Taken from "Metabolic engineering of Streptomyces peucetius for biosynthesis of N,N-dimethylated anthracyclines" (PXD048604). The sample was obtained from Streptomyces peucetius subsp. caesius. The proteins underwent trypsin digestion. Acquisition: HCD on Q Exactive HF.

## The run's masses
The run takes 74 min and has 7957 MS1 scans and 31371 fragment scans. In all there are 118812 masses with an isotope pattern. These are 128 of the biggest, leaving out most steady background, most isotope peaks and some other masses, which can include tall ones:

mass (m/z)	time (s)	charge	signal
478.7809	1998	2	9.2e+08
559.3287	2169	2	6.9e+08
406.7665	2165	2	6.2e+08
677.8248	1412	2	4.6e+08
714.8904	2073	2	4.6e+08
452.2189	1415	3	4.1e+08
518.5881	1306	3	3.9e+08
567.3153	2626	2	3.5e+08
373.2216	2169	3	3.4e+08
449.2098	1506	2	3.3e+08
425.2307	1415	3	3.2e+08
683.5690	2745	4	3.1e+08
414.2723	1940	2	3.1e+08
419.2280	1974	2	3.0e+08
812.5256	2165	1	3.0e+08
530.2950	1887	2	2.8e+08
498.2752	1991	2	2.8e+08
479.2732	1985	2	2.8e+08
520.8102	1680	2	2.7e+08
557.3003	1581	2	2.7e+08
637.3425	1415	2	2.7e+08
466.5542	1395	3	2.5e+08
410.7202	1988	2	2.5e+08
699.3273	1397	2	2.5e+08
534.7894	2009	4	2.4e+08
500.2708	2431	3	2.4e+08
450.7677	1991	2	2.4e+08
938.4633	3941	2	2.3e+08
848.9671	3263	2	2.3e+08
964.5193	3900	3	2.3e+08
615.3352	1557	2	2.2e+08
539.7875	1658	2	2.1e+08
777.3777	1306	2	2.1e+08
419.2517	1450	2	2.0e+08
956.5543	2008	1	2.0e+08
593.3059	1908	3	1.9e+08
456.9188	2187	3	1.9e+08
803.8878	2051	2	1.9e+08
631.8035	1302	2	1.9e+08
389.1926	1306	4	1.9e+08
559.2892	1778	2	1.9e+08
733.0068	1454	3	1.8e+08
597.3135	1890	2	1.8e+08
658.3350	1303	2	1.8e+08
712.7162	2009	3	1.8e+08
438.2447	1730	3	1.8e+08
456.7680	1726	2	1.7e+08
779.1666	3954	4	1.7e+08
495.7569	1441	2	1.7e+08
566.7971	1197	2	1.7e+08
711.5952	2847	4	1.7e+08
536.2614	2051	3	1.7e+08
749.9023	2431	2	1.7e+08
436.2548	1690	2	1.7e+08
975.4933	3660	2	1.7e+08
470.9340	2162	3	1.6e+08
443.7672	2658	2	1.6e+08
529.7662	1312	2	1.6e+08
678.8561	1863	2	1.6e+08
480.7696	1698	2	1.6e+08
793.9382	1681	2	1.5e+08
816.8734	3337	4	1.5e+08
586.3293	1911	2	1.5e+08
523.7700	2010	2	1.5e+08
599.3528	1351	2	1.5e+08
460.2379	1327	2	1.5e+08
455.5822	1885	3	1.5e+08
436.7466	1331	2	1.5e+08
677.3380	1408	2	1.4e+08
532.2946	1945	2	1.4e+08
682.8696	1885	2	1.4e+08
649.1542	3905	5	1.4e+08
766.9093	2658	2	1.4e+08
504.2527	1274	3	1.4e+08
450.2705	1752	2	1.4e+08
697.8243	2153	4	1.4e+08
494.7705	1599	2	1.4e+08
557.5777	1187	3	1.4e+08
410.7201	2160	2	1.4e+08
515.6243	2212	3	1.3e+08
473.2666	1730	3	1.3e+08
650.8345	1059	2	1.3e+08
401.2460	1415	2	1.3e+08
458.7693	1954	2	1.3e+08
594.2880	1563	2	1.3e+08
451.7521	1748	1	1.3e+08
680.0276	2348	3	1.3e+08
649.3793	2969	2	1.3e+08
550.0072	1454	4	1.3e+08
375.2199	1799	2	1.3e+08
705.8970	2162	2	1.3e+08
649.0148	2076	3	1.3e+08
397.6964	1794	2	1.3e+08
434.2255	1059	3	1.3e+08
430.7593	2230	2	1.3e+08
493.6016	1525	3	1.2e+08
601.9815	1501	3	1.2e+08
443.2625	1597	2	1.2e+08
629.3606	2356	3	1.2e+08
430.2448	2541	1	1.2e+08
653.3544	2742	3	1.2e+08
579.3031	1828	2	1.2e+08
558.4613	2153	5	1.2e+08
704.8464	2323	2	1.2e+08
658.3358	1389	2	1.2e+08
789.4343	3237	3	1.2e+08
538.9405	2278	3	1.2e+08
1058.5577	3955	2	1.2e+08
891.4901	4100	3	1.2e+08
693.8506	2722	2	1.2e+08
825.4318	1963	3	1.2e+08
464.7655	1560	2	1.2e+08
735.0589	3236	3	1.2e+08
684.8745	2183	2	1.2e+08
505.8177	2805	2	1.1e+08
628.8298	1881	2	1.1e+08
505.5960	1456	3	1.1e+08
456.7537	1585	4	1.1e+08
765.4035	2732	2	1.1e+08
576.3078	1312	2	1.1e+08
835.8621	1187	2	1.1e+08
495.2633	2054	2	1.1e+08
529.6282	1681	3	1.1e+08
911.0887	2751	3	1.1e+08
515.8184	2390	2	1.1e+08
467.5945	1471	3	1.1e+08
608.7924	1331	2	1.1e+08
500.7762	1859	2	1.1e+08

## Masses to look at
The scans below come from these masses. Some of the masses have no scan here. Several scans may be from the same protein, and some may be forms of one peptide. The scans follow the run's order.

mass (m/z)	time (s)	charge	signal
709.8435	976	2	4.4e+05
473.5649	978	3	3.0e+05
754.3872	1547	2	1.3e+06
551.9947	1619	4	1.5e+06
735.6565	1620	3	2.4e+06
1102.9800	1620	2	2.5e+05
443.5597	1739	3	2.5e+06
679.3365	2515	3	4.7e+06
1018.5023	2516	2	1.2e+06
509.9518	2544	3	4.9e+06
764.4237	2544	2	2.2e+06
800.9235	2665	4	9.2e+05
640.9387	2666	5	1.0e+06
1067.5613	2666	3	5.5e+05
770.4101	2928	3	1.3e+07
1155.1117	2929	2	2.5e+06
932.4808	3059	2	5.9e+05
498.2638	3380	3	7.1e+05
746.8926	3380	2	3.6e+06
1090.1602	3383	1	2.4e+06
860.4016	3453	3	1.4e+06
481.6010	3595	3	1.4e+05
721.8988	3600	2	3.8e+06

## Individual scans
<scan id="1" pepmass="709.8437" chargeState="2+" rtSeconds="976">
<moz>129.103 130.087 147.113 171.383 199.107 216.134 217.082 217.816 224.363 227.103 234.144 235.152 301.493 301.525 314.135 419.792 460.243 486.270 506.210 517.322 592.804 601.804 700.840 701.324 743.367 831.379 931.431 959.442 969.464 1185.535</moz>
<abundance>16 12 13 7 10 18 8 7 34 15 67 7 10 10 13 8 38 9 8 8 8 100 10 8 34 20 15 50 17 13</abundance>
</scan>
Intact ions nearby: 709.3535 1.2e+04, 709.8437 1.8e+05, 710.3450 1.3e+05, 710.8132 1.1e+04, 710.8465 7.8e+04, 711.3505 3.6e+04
Ranking:
* TDVRTEEQPESK - highly likely, 90%
Peak annotations:
y1: 147.113
y2: 234.144
y4: 460.243
y10²⁺: 601.804
b2: 217.082
b7: 831.379
b8: 959.442
b10: 1185.535
y1-H2O: 129.103
y1-NH3: 130.087
y2-H2O: 216.134
y10-H2O²⁺: 592.804
precursor-H2O²⁺: 700.840
precursor-NH3²⁺: 701.324
int. PE-CO: 199.107
int. PE: 227.103
int. PES: 314.135
int. VRTE: 486.270

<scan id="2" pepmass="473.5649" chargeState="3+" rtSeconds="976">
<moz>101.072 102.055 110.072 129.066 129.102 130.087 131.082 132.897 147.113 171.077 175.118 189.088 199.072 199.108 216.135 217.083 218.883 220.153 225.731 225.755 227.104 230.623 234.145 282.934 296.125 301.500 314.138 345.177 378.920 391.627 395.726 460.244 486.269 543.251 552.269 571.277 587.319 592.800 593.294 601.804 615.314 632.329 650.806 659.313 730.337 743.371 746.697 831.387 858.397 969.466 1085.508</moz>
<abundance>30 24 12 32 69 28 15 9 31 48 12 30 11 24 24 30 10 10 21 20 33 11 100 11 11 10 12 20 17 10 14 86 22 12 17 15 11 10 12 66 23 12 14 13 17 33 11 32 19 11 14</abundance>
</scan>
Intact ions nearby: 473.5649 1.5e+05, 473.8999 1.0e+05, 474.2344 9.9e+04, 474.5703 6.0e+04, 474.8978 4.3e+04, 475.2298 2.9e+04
The same neutral mass as scan 1, in a different charge state and at about the same time. Recurring here: that scan's b2, b7, y1, y2, y4 and y10²⁺.
Ranking:
* TDVRTEEQPESK - almost certain, 99%
Peak annotations:
y1: 147.113
y2: 234.145
y4: 460.244
y4²⁺: 230.623
y9²⁺: 552.269
y10²⁺: 601.804
y11²⁺: 659.313
b2: 217.083
b7: 831.387
y1-H2O: 129.102
y1-NH3: 130.087
y2-H2O: 216.135
y3-H2O: 345.177
y5-NH3: 571.277
y9-H2O: 1085.508
y10-H2O²⁺: 592.800
y10-NH3²⁺: 593.294
y11-NH3²⁺: 650.806
b2-H2O: 199.072
a2: 189.088
int. PE-CO: 199.108
int. PE: 227.104
int. PES-H2O: 296.125
int. PES: 314.138
int. VRTE: 486.269
imm. Q: 101.072
imm. E: 102.055

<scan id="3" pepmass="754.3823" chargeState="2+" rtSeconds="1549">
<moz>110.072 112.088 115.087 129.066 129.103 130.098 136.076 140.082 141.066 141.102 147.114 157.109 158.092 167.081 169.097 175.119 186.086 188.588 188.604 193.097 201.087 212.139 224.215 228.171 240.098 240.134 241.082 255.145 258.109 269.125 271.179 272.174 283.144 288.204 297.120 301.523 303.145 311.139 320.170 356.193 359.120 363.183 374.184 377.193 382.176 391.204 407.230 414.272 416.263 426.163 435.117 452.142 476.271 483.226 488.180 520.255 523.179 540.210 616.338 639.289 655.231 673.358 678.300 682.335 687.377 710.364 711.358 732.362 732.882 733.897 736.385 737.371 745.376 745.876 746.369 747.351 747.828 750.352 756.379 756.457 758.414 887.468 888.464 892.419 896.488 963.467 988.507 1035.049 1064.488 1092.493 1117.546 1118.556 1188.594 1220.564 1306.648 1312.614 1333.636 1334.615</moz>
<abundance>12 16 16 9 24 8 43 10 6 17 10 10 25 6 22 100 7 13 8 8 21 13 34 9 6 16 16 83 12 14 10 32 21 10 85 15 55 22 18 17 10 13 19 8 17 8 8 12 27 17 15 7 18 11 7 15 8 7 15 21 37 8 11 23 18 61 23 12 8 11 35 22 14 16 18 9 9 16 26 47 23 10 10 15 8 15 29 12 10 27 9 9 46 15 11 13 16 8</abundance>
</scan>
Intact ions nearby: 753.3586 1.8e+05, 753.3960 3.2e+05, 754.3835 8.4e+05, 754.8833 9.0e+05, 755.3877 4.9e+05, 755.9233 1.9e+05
Ranking:
* YRAETEAAAEQLR - almost certain, 99%
Peak annotations:
y1: 175.119
y2: 288.204
y3: 416.263
y5: 616.338
y6: 687.377
y7: 758.414
y8: 887.468
y9: 988.507
y10: 1117.546
y11: 1188.594
b2: 320.170
b3: 391.204
b4: 520.255
b6: 750.352
b8: 892.419
b9: 963.467
b10: 1092.493
b11: 1220.564
b12: 1333.636
y1-H2O: 157.109
y1-NH3: 158.092
y2-NH3: 271.179
b2-NH3: 303.145
b3-NH3: 374.184
precursor-H2O²⁺: 745.376
precursor-NH3²⁺: 745.876
imm. R-NH3: 112.088
imm. Y: 136.076
y8 isotope: 888.464
y10 isotope: 1118.556

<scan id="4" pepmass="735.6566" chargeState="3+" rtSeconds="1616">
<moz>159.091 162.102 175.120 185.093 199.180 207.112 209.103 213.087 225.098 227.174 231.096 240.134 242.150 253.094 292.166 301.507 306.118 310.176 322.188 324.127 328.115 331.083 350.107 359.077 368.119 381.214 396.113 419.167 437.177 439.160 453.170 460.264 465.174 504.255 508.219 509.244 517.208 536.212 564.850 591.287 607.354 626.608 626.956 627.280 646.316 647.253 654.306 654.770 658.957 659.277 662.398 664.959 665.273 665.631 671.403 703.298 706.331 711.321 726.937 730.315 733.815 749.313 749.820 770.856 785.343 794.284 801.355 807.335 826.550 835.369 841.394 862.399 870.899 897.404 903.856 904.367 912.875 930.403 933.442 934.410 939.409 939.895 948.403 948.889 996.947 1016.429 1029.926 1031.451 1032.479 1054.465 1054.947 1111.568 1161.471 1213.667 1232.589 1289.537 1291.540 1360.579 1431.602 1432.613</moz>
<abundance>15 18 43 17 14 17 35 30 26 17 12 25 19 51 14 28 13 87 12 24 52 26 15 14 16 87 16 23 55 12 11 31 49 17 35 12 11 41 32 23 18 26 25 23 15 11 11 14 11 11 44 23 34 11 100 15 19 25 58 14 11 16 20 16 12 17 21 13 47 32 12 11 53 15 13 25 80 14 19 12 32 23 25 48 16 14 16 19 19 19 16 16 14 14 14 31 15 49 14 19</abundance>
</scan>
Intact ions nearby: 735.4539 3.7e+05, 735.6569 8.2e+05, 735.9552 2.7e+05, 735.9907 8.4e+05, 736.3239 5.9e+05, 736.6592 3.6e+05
Ranking:
* PDDHAEETEQRWGGTDAYK - almost certain, 99%
Peak annotations:
y2: 310.176
y3: 381.214
y6: 654.306
y7: 711.321
y8: 897.404
y10²⁺: 591.287
y12²⁺: 706.331
y13²⁺: 770.856
y14²⁺: 835.369
y15²⁺: 870.899
y16²⁺: 939.409
y17²⁺: 996.947
y17³⁺: 664.959
y18²⁺: 1054.465
y18³⁺: 703.298
b2: 213.087
b3: 328.115
b4: 465.174
b5: 536.212
b7: 794.284
b11²⁺: 654.770
b16²⁺: 912.875
b17²⁺: 948.403
b18²⁺: 1029.926
y2-H2O: 292.166
y15-NH3²⁺: 862.399
y16-H2O²⁺: 930.403
b6-H2O: 647.253
b6-H2O²⁺: 324.127
b11-NH3: 1291.540
b16-H2O²⁺: 903.856
b16-NH3²⁺: 904.367
b17-NH3²⁺: 939.895
a2: 185.093
a4: 437.177
a5: 508.219
int. DDH: 368.119
int. DDHA: 439.160
int. DHAE: 453.170
imm. W: 159.091

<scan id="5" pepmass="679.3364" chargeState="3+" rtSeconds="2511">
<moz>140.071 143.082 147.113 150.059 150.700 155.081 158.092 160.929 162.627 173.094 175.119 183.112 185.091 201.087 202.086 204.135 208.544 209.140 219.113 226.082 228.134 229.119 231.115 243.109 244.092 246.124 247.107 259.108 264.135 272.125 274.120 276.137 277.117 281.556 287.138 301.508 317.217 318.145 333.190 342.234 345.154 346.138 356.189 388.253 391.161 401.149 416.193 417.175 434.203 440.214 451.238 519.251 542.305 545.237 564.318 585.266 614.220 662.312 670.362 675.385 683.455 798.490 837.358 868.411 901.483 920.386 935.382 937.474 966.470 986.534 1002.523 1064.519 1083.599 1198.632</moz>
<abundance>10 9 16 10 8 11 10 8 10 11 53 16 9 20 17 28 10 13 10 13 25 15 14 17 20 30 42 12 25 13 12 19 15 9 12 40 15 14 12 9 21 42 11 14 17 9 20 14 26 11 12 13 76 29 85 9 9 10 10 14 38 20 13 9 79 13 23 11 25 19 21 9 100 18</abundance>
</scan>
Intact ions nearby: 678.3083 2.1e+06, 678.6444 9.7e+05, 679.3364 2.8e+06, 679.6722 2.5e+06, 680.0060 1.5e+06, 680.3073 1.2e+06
Ranking:
* QYAAEFQDPGMDARPVLK - highly likely, 90%
Peak annotations:
y1: 147.113
y6: 683.455
y6²⁺: 342.234
y7: 798.490
y9: 986.534
y10: 1083.599
y10²⁺: 542.305
y11: 1198.632
b4: 434.203
b2-H2O: 274.120
b3-H2O: 345.154
b3-NH3: 346.138
b4-H2O: 416.193
b4-NH3: 417.175
b5-H2O: 545.237
b8-H2O: 935.382
a2: 264.135
int. AAE: 272.125
int. FQD: 391.161
int. DPGM: 401.149
Probable co-eluting peptide: LNQTPEWTALGK (2+), giving y2 204.135, b2 228.134, y3 317.217, y4 388.253, y6 675.385, y8 901.483, y9 1002.523

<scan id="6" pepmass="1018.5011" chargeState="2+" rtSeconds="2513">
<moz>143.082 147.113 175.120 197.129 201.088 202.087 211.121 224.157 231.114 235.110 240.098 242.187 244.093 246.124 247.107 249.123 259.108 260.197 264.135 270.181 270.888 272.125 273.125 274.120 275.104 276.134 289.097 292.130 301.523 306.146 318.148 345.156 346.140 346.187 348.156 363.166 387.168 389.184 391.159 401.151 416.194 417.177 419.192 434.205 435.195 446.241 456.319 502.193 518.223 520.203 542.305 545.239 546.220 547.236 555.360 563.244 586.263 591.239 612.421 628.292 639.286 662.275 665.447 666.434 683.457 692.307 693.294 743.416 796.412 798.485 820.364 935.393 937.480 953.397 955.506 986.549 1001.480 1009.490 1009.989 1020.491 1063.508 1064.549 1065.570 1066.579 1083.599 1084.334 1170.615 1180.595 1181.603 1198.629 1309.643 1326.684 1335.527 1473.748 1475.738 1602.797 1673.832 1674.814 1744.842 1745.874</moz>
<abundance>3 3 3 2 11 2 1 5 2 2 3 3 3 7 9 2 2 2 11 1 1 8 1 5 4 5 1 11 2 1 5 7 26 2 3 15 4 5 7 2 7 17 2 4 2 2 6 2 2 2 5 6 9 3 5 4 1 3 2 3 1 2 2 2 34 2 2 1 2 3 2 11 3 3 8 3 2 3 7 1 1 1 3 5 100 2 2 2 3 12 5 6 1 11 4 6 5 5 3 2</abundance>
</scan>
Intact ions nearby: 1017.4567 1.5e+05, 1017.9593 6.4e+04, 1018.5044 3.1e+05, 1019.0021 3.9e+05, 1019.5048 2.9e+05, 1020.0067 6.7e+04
Same neutral mass as scan 5, at another charge and at about the same time. Shared peaks include scan 5's b4, y1, y6, y7, y9, y10, y10²⁺ and y11.
Ranking:
* QYAAEFQDPGMDARPVLK - almost certain, 99%
Peak annotations:
y1: 147.113
y2: 260.197
y4: 456.319
y5: 612.421
y6: 683.457
y7: 798.485
y9: 986.549
y10: 1083.599
y10²⁺: 542.305
y11: 1198.629
y12: 1326.684
y13: 1473.748
y14: 1602.797
y15: 1673.832
b2: 292.130
b3: 363.166
b4: 434.205
b5: 563.244
b8: 953.397
y2-H2O: 242.187
y6-NH3: 666.434
y10-NH3: 1066.579
y11-NH3: 1181.603
b2-H2O: 274.120
b2-NH3: 275.104
b3-H2O: 345.156
b3-NH3: 346.140
b4-H2O: 416.194
b4-NH3: 417.177
b5-H2O: 545.239
b5-NH3: 546.220
b6-H2O: 692.307
b6-NH3: 693.294
b7-H2O: 820.364
b8-H2O: 935.393
b12-H2O: 1335.527
a2: 264.135
precursor-H2O²⁺: 1009.490
precursor-NH3²⁺: 1009.989
int. AA: 143.082
int. PV: 197.129
int. AE: 201.088
int. YA: 235.110
int. QD: 244.093
int. AAE: 272.125
int. FQ: 276.134
int. YAA: 306.146
int. AEF: 348.156
int. FQD: 391.159
int. DPGM: 401.151
int. AAEF: 419.192
int. EFQD: 520.203
int. PGMDAR: 628.292

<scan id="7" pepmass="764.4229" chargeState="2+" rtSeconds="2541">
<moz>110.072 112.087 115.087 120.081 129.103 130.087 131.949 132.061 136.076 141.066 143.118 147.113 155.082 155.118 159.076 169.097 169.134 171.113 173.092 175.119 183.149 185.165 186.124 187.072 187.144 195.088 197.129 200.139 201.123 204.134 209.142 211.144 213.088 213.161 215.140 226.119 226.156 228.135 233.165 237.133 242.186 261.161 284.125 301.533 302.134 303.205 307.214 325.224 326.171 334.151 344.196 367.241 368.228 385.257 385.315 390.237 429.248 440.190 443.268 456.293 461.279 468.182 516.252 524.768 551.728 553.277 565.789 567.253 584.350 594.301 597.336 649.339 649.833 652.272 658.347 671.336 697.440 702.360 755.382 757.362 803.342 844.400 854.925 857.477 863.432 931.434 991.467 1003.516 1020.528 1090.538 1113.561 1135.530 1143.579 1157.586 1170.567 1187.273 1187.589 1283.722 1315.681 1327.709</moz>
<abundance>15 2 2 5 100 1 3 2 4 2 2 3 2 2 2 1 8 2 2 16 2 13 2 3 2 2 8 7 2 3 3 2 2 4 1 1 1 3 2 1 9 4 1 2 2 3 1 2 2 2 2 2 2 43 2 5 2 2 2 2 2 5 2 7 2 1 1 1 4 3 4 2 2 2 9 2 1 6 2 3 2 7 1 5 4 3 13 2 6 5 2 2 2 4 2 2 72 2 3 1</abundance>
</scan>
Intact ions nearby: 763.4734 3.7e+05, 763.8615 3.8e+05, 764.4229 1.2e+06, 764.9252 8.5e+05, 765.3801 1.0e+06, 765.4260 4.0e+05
Ranking:
* VLKPVFSC(+57.02)PDPIR - almost certain, 99%
Peak annotations:
y1: 175.119
y3: 385.257
y5: 597.336
y6: 757.362
y7: 844.400
y8: 991.467
y9: 1090.538
y10: 1187.589
y10²⁺: 594.301
y11: 1315.681
y11²⁺: 658.347
b2: 213.161
b10: 1143.579
y3-NH3: 368.228
y10-NH3: 1170.567
y11-H2O²⁺: 649.339
y11-NH3²⁺: 649.833
a2: 185.165
int. KPV: 325.224
int. DPI: 326.171
int. PVF: 344.196
imm. R-NH3: 112.087
imm. F: 120.081

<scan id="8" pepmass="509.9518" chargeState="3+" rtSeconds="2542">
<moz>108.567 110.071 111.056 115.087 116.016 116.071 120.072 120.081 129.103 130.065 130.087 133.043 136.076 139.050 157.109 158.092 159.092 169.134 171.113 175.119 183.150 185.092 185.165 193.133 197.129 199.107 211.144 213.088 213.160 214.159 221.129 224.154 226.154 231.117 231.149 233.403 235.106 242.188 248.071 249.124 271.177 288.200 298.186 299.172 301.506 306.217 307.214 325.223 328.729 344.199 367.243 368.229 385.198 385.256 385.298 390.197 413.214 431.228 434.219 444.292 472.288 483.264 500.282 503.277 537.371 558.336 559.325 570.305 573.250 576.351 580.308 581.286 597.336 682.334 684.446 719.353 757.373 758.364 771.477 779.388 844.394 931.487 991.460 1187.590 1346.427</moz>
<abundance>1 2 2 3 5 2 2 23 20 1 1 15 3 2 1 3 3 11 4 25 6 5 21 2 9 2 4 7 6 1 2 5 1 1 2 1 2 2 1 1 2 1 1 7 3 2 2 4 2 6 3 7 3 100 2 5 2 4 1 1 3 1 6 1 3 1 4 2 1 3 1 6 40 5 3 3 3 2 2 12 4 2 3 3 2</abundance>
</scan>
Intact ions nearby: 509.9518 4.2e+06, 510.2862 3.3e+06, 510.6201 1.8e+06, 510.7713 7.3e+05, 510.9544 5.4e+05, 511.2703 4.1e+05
The same neutral mass as scan 7, at another charge and at about the same time. Shared peaks include scan 7's b2, y1, y3, y5, y6, y7, y8 and y10.
Ranking:
* VLKPVFSC(+57.02)PDPIR - almost certain, 99%
Peak annotations:
y1: 175.119
y2: 288.200
y3: 385.256
y3²⁺: 193.133
y4: 500.282
y5: 597.336
y5²⁺: 299.172
y6: 757.373
y7: 844.394
y8: 991.460
y10: 1187.590
b2: 213.160
b5: 537.371
b6: 684.446
b7: 771.477
y1-H2O: 157.109
y1-NH3: 158.092
y2-NH3: 271.177
y3-H2O: 367.243
y3-NH3: 368.229
y5-NH3: 580.308
b4-NH3²⁺: 211.144
a2: 185.165
int. PV-CO: 169.134
int. PD-CO: 185.092
int. PV: 197.129
int. PD: 213.088
int. KP: 226.154
int. FS: 235.106
int. LK: 242.188
int. SC(+57.02): 248.071
int. KPV: 325.223
int. PVF: 344.199
int. PVFS: 431.228
int. KPVF: 472.288
imm. F: 120.081
imm. C(cam): 133.043

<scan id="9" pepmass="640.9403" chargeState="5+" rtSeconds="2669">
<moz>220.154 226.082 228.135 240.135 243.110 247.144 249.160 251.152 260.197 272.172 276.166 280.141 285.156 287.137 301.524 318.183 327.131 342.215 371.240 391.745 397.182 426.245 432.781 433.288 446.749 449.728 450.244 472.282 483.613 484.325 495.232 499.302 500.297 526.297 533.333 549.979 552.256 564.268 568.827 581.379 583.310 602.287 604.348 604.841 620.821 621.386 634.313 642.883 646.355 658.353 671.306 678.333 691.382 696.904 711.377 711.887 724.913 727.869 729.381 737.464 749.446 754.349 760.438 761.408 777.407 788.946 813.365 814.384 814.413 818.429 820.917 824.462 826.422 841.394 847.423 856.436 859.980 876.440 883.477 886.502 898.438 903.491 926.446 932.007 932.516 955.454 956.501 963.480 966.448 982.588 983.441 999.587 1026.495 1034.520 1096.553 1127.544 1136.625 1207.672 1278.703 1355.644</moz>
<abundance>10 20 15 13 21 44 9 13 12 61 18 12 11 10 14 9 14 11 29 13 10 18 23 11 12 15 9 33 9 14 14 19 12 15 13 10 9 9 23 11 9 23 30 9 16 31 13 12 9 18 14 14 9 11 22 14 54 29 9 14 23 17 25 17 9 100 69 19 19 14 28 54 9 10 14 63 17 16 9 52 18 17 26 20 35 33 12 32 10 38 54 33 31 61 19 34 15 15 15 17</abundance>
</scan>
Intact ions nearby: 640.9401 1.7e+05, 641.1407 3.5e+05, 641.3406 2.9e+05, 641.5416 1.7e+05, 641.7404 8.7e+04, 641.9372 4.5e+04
Ranking:
* AASGAHGFNIGLNQGSAAGAGIAAHLHQHIVPR - almost certain, 99%
Peak annotations:
y2: 272.172
y3: 371.240
y4: 484.325
y5: 621.386
y6: 749.446
y7: 886.502
y8: 999.587
y8²⁺: 500.297
y9: 1136.625
y9²⁺: 568.827
y10: 1207.672
y10²⁺: 604.348
y11: 1278.703
y13²⁺: 724.913
y13³⁺: 483.613
y14²⁺: 760.438
y15²⁺: 788.946
y15³⁺: 526.297
y16²⁺: 824.462
y16³⁺: 549.979
y17²⁺: 859.980
y18²⁺: 903.491
y19²⁺: 932.007
b4: 287.137
b6: 495.232
b7: 552.256
b9: 813.365
b10: 926.446
b12: 1096.553
b19²⁺: 841.394
b11-NH3: 966.448
int. AAH: 280.141
int. NIG: 285.156
y19²⁺ isotope: 932.516

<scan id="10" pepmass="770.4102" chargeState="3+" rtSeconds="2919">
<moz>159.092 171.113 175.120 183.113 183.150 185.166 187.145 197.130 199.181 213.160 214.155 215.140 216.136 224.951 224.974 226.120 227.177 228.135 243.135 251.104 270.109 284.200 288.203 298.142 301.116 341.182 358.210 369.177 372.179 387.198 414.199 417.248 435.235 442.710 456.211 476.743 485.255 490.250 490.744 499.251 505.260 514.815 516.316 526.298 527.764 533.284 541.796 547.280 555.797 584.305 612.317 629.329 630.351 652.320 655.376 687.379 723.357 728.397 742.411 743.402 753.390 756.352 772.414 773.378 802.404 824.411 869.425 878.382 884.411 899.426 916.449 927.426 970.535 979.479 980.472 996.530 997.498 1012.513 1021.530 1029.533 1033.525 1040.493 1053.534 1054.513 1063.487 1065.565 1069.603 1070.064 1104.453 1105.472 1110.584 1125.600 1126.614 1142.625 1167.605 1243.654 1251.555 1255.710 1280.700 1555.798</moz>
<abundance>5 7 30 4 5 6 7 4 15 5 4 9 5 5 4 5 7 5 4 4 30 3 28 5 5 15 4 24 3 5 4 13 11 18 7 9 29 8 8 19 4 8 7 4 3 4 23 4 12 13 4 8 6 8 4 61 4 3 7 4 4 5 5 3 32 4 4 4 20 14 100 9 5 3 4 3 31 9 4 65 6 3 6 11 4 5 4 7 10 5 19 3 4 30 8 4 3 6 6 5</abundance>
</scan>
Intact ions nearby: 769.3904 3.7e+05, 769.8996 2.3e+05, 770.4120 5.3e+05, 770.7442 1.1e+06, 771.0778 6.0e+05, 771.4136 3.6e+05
Ranking:
* GLPGDVSKGDQILINDGNVELR - almost certain, 99%
Peak annotations:
y1: 175.120
y2: 288.203
y3: 417.248
y4: 516.316
y5: 630.351
y6: 687.379
y7: 802.404
y8: 916.449
y9: 1029.533
y10: 1142.625
y11: 1255.710
y14: 1555.798
y19²⁺: 1021.530
y20²⁺: 1070.064
y21²⁺: 1126.614
b2: 171.113
b11: 1054.513
b11²⁺: 527.764
b12: 1167.605
b12²⁺: 584.305
b13: 1280.700
y8-NH3: 899.426
y9-NH3: 1012.513
y10-NH3: 1125.600
int. IL-CO: 199.181
int. EL-CO: 215.140
int. SK: 216.136
int. IL: 227.177
int. IN: 228.135
int. EL: 243.135
int. PGD: 270.109
int. GDQ: 301.116
int. PGDV: 369.177
int. GDQI: 414.199
int. PGDVS: 456.211

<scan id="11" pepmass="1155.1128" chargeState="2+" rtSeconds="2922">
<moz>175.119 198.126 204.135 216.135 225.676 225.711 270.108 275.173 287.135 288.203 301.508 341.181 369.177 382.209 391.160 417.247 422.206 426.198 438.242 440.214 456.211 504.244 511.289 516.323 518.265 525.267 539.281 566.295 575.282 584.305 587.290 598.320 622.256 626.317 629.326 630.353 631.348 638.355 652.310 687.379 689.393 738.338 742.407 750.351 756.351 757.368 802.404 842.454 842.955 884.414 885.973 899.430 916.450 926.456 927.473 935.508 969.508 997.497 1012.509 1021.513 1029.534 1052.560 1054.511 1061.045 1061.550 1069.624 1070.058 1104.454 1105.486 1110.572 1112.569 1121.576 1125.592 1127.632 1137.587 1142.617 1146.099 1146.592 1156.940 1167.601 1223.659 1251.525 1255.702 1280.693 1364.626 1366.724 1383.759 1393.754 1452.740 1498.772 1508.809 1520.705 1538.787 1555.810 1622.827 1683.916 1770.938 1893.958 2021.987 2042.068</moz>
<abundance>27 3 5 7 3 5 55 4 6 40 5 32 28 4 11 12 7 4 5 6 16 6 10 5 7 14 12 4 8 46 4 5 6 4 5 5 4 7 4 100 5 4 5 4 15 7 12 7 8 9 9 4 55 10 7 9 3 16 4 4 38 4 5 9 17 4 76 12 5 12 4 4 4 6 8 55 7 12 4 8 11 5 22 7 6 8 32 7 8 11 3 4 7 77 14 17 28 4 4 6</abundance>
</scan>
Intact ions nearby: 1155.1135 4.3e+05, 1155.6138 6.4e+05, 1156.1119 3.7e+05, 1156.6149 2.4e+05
Same neutral mass as scan 10, at another charge and at about the same time. The peaks in common include scan 10's y6, y7, y8, y9, y10, y11, y14 and y20²⁺.
Ranking:
* GLPGDVSKGDQILINDGNVELR - almost certain, 99%
Peak annotations:
y1: 175.119
y2: 288.203
y3: 417.247
y4: 516.323
y5: 630.353
y6: 687.379
y7: 802.404
y8: 916.450
y9: 1029.534
y10: 1142.617
y11: 1255.702
y12: 1383.759
y13: 1498.772
y14: 1555.810
y15: 1683.916
y15²⁺: 842.454
y16: 1770.938
y16²⁺: 885.973
y17²⁺: 935.508
y19: 2042.068
y20²⁺: 1070.058
b5: 440.214
b6: 539.281
b7: 626.317
b10: 926.456
b11: 1054.511
b12: 1167.601
b12²⁺: 584.305
b13: 1280.693
b14: 1393.754
b16: 1622.827
b20: 2021.987
y8-NH3: 899.430
y9-NH3: 1012.509
y10-NH3: 1125.592
y12-NH3: 1366.724
y14-NH3: 1538.787
y20-H2O²⁺: 1061.045
y20-NH3²⁺: 1061.550
b5-H2O: 422.206
a6: 511.289
a7: 598.320
precursor-H2O²⁺: 1146.099
precursor-NH3²⁺: 1146.592
int. SK-H2O: 198.126
int. SK: 216.135
int. PGD: 270.108
int. PGDV: 369.177
int. PGDVS: 456.211
y15²⁺ isotope: 842.955

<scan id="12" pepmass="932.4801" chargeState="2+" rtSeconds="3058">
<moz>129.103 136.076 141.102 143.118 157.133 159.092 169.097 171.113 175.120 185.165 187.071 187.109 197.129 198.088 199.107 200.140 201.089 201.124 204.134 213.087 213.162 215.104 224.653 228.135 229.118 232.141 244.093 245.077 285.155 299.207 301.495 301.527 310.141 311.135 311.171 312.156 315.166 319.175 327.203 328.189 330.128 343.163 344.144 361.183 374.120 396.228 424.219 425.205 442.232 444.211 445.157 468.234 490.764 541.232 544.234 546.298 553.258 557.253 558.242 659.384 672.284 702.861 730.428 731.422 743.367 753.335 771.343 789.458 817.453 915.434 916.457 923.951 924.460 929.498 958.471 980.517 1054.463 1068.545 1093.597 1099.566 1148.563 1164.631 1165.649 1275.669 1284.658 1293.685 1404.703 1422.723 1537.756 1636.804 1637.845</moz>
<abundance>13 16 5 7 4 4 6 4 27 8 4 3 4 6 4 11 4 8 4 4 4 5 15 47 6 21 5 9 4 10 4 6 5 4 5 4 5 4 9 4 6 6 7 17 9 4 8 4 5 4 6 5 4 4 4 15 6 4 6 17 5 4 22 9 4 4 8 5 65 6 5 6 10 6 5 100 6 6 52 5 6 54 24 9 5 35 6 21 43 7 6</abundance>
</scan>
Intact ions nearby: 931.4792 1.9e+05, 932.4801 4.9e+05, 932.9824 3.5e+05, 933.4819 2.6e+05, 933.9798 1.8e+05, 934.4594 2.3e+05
Ranking:
* GGIVDEEALYSALK(+57.02)EGR - highly likely, 90%
Peak annotations:
y1: 175.120
y2: 232.141
y3: 361.183
y4: 546.298
y5: 659.384
y6: 730.428
y7: 817.453
y8: 980.517
y8²⁺: 490.764
y9: 1093.597
y10: 1164.631
y11: 1293.685
y12: 1422.723
y13: 1537.756
y14: 1636.804
b3: 228.135
b4: 327.203
b5: 442.232
b8: 771.343
y11-H2O: 1275.669
y12-H2O: 1404.703
y12-H2O²⁺: 702.861
b5-H2O: 424.219
b6-H2O: 553.258
b8-H2O: 753.335
a3: 200.140
a4: 299.207
precursor-NH3²⁺: 923.951
int. GI-CO: 143.118
int. GI: 171.113
int. IV-CO: 185.165
int. EG: 187.071
int. VD-CO: 187.109
int. EA: 201.089
int. IV: 213.162
int. VD: 215.104
int. DE: 245.077
int. K(+57.02)E: 315.166
int. IVD: 328.189
int. EEA: 330.128
int. VDE: 344.144
int. DEE: 374.120
int. DEEA: 445.157
imm. Y: 136.076
precursor-NH3²⁺ isotope: 924.460

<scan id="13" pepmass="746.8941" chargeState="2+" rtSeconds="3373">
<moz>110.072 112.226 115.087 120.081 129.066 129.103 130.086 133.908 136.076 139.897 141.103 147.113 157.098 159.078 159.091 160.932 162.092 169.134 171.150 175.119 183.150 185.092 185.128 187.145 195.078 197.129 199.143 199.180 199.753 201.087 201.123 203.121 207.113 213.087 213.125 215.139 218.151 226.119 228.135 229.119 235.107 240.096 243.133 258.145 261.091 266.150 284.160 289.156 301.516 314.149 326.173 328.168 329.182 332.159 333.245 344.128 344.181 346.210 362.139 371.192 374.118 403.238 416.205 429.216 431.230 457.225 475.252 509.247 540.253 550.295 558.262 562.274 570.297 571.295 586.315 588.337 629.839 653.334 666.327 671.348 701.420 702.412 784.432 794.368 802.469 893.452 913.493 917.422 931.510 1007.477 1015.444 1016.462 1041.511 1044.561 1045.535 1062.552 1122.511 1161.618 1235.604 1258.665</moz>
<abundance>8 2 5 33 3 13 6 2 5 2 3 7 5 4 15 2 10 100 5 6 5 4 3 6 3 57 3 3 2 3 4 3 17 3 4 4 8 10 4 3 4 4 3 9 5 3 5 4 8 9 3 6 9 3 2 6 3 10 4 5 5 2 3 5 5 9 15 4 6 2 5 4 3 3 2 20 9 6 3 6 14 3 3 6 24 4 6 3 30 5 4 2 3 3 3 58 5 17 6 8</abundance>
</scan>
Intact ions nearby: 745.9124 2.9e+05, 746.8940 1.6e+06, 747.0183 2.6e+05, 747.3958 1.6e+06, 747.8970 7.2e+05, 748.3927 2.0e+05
Ranking:
* FSPVMETIIEQAK - almost certain, 99%
Peak annotations:
y1: 147.113
y2: 218.151
y3: 346.210
y4: 475.252
y5: 588.337
y6: 701.420
y7: 802.469
y8: 931.510
y9: 1062.552
y10: 1161.618
y11: 1258.665
y11²⁺: 629.839
b2: 235.107
b3: 332.159
b4: 431.230
b5: 562.274
y1-H2O: 129.103
y1-NH3: 130.086
y2-NH3: 201.123
y3-NH3: 329.182
y8-H2O: 913.493
y9-NH3: 1045.535
b3-H2O: 314.149
a2: 207.113
a4: 403.238
int. SPV-H2O: 266.150
int. SPV: 284.160
int. ETI-H2O: 326.173
int. PVM: 328.168
int. MET-H2O: 344.128
int. ETI: 344.181
int. MET: 362.139
int. IEQ: 371.192
int. PVMET: 558.262
int. PVMETI: 671.348
imm. F: 120.081
Probable co-eluting peptide: TGVLDNVEDEVFR (2+), giving b2 159.078, y1 175.119, b3 258.145, y6 794.368, y8 1007.477, y9 1122.511

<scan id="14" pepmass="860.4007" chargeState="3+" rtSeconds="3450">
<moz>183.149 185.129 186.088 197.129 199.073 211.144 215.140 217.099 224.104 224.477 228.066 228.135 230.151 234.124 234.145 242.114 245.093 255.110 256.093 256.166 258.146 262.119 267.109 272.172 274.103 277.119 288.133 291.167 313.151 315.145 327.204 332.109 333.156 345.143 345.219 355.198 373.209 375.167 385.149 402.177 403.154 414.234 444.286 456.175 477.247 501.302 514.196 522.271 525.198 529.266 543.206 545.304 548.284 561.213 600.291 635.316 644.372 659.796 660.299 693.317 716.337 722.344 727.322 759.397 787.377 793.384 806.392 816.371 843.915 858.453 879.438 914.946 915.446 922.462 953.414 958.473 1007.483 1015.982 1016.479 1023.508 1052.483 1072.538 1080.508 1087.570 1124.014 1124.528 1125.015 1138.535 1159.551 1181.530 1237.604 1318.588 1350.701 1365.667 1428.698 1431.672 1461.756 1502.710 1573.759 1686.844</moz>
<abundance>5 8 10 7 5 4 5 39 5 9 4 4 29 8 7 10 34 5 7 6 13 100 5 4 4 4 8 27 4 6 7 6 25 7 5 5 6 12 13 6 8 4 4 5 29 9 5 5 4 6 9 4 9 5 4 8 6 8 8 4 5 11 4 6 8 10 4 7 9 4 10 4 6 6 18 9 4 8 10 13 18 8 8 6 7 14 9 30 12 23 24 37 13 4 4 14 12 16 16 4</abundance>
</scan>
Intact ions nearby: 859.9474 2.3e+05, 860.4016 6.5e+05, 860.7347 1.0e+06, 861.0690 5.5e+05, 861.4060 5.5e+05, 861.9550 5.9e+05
Ranking:
* FNASEDSAALAALHEVC(+57.02)ASSAWGSK - almost certain, 99%
Source protein: 2-oxo-4-hydroxy-4-carboxy-5-ureidoimidazoline decarboxylase (uraD, A0ABY6IHA4)
Peak annotations:
y2: 234.145
y3: 291.167
y4: 477.247
y5: 548.284
y6: 635.316
y7: 722.344
y8: 793.384
y9: 953.414
y10: 1052.483
y11: 1181.530
y12: 1318.588
y12²⁺: 659.796
y13: 1431.672
y13²⁺: 716.337
y14: 1502.710
y15: 1573.759
y15²⁺: 787.377
y16: 1686.844
y16²⁺: 843.915
y17²⁺: 879.438
y19²⁺: 958.473
y20²⁺: 1015.982
y21²⁺: 1080.508
y22²⁺: 1124.014
y23²⁺: 1159.551
b2: 262.119
b3: 333.156
b2-NH3: 245.093
b3-H2O: 315.145
b4-H2O: 402.177
a2: 234.124
int. AL: 185.129
int. NA: 186.088
int. DSA-H2O: 256.093
int. AAL: 256.166
int. HE: 267.109
int. DSA: 274.103
int. AALA: 327.204
int. SED: 332.109
int. DSAA: 345.143
y12²⁺ isotope: 660.299
y20²⁺ isotope: 1016.479

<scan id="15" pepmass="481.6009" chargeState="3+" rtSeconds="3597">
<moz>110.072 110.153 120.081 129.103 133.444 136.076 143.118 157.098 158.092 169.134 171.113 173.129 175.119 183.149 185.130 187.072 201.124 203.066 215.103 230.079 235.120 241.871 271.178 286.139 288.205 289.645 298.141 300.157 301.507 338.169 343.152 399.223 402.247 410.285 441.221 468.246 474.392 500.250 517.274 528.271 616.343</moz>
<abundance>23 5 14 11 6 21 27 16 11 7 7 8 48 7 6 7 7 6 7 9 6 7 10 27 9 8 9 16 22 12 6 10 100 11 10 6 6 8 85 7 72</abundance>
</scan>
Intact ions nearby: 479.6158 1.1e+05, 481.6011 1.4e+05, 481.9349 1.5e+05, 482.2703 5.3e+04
Ranking:
* VGEILDSIVDGGLR - almost certain, 99%
Peak annotations:
y1: 175.119
y2: 288.205
y4: 402.247
y5: 517.274
y6: 616.343
b2: 157.098
b3: 286.139
b4: 399.223
y1-NH3: 158.092
y2-NH3: 271.178
y5-NH3: 500.250
y6-NH3²⁺: 300.157
a2: 129.103
int. GL-CO: 143.118
int. GL: 171.113
int. SI-CO: 173.129
int. GE: 187.072
int. SI: 201.124
int. DS: 203.066
int. VD: 215.103
int. DGG: 230.079

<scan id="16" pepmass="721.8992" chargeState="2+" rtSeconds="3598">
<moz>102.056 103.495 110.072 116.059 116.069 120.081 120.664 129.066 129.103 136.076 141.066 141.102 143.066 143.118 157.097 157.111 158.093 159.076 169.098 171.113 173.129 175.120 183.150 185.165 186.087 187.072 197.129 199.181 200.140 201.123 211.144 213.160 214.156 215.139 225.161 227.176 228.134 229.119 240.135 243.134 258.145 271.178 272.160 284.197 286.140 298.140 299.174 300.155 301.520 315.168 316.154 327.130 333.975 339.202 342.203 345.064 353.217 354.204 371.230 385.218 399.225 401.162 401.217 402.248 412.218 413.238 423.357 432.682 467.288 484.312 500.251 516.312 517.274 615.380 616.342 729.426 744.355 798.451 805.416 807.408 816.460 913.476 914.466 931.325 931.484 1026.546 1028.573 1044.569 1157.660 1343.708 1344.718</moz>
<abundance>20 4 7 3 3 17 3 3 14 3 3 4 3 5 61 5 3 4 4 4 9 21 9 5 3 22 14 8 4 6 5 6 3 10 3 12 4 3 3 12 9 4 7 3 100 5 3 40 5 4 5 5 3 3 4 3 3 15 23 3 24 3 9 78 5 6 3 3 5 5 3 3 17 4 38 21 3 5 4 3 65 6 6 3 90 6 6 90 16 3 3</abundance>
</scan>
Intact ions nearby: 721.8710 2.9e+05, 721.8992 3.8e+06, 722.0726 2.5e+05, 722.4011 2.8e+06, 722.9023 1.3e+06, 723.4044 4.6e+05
The same neutral mass as scan 15, in a different charge state and at about the same time. Shared peaks include scan 15's b2, b3, b4, y1, y4, y5 and y6.
Ranking:
* VGEILDSIVDGGLR - almost certain, 99%
Peak annotations:
y1: 175.120
y4: 402.248
y5: 517.274
y6: 616.342
y7: 729.426
y8: 816.460
y9: 931.484
y10: 1044.569
y11: 1157.660
y13: 1343.708
b2: 157.097
b3: 286.140
b4: 399.225
y1-NH3: 158.093
y2-NH3: 271.178
y4-NH3: 385.218
y5-NH3: 500.251
y8-H2O: 798.451
y9-H2O: 913.476
y9-NH3: 914.466
a2: 129.103
a3: 258.145
a4: 371.230
int. GL-CO: 143.118
int. GE-CO: 159.076
int. GL: 171.113
int. IV-CO: 185.165
int. GE: 187.072
int. IL-CO: 199.181
int. IV: 213.160
int. EI-CO: 215.139
int. IL: 227.176
int. GGL: 228.134
int. LD: 229.119
int. EI: 243.134
int. GEI: 300.155
int. ILD: 342.203
int. GEIL: 413.238
imm. E: 102.056
y13 isotope: 1344.718
Probable co-eluting peptide: SINLAVVPGDGIGQEVVAQGLK (3+), giving b2 201.123, b3 315.168, y5 516.312, y6 615.380, y10 1028.573

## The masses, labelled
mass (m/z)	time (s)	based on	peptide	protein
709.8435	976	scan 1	TDVRTEEQPESK	-
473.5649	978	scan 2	TDVRTEEQPESK	-
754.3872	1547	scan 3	YRAETEAAAEQLR	-
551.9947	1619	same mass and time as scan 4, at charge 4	PDDHAEETEQRWGGTDAYK	-
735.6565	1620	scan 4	PDDHAEETEQRWGGTDAYK	-
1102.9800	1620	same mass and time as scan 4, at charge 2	PDDHAEETEQRWGGTDAYK	-
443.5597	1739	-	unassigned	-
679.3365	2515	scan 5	QYAAEFQDPGMDARPVLK	-
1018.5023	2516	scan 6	QYAAEFQDPGMDARPVLK	-
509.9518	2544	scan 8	VLKPVFSC(+57.02)PDPIR	-
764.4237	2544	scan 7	VLKPVFSC(+57.02)PDPIR	-
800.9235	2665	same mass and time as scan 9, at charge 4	AASGAHGFNIGLNQGSAAGAGIAAHLHQHIVPR	-
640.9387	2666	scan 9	AASGAHGFNIGLNQGSAAGAGIAAHLHQHIVPR	-
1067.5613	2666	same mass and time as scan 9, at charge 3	AASGAHGFNIGLNQGSAAGAGIAAHLHQHIVPR	-
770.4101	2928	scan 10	GLPGDVSKGDQILINDGNVELR	-
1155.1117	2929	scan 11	GLPGDVSKGDQILINDGNVELR	-
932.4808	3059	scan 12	GGIVDEEALYSALK(+57.02)EGR	-
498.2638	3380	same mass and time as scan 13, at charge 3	FSPVMETIIEQAK	-
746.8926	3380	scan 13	FSPVMETIIEQAK	-
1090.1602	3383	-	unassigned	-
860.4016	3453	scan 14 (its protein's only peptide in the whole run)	FNASEDSAALAALHEVC(+57.02)ASSAWGSK	uraD (rests on one peptide)
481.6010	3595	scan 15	VGEILDSIVDGGLR	-
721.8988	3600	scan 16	VGEILDSIVDGGLR	-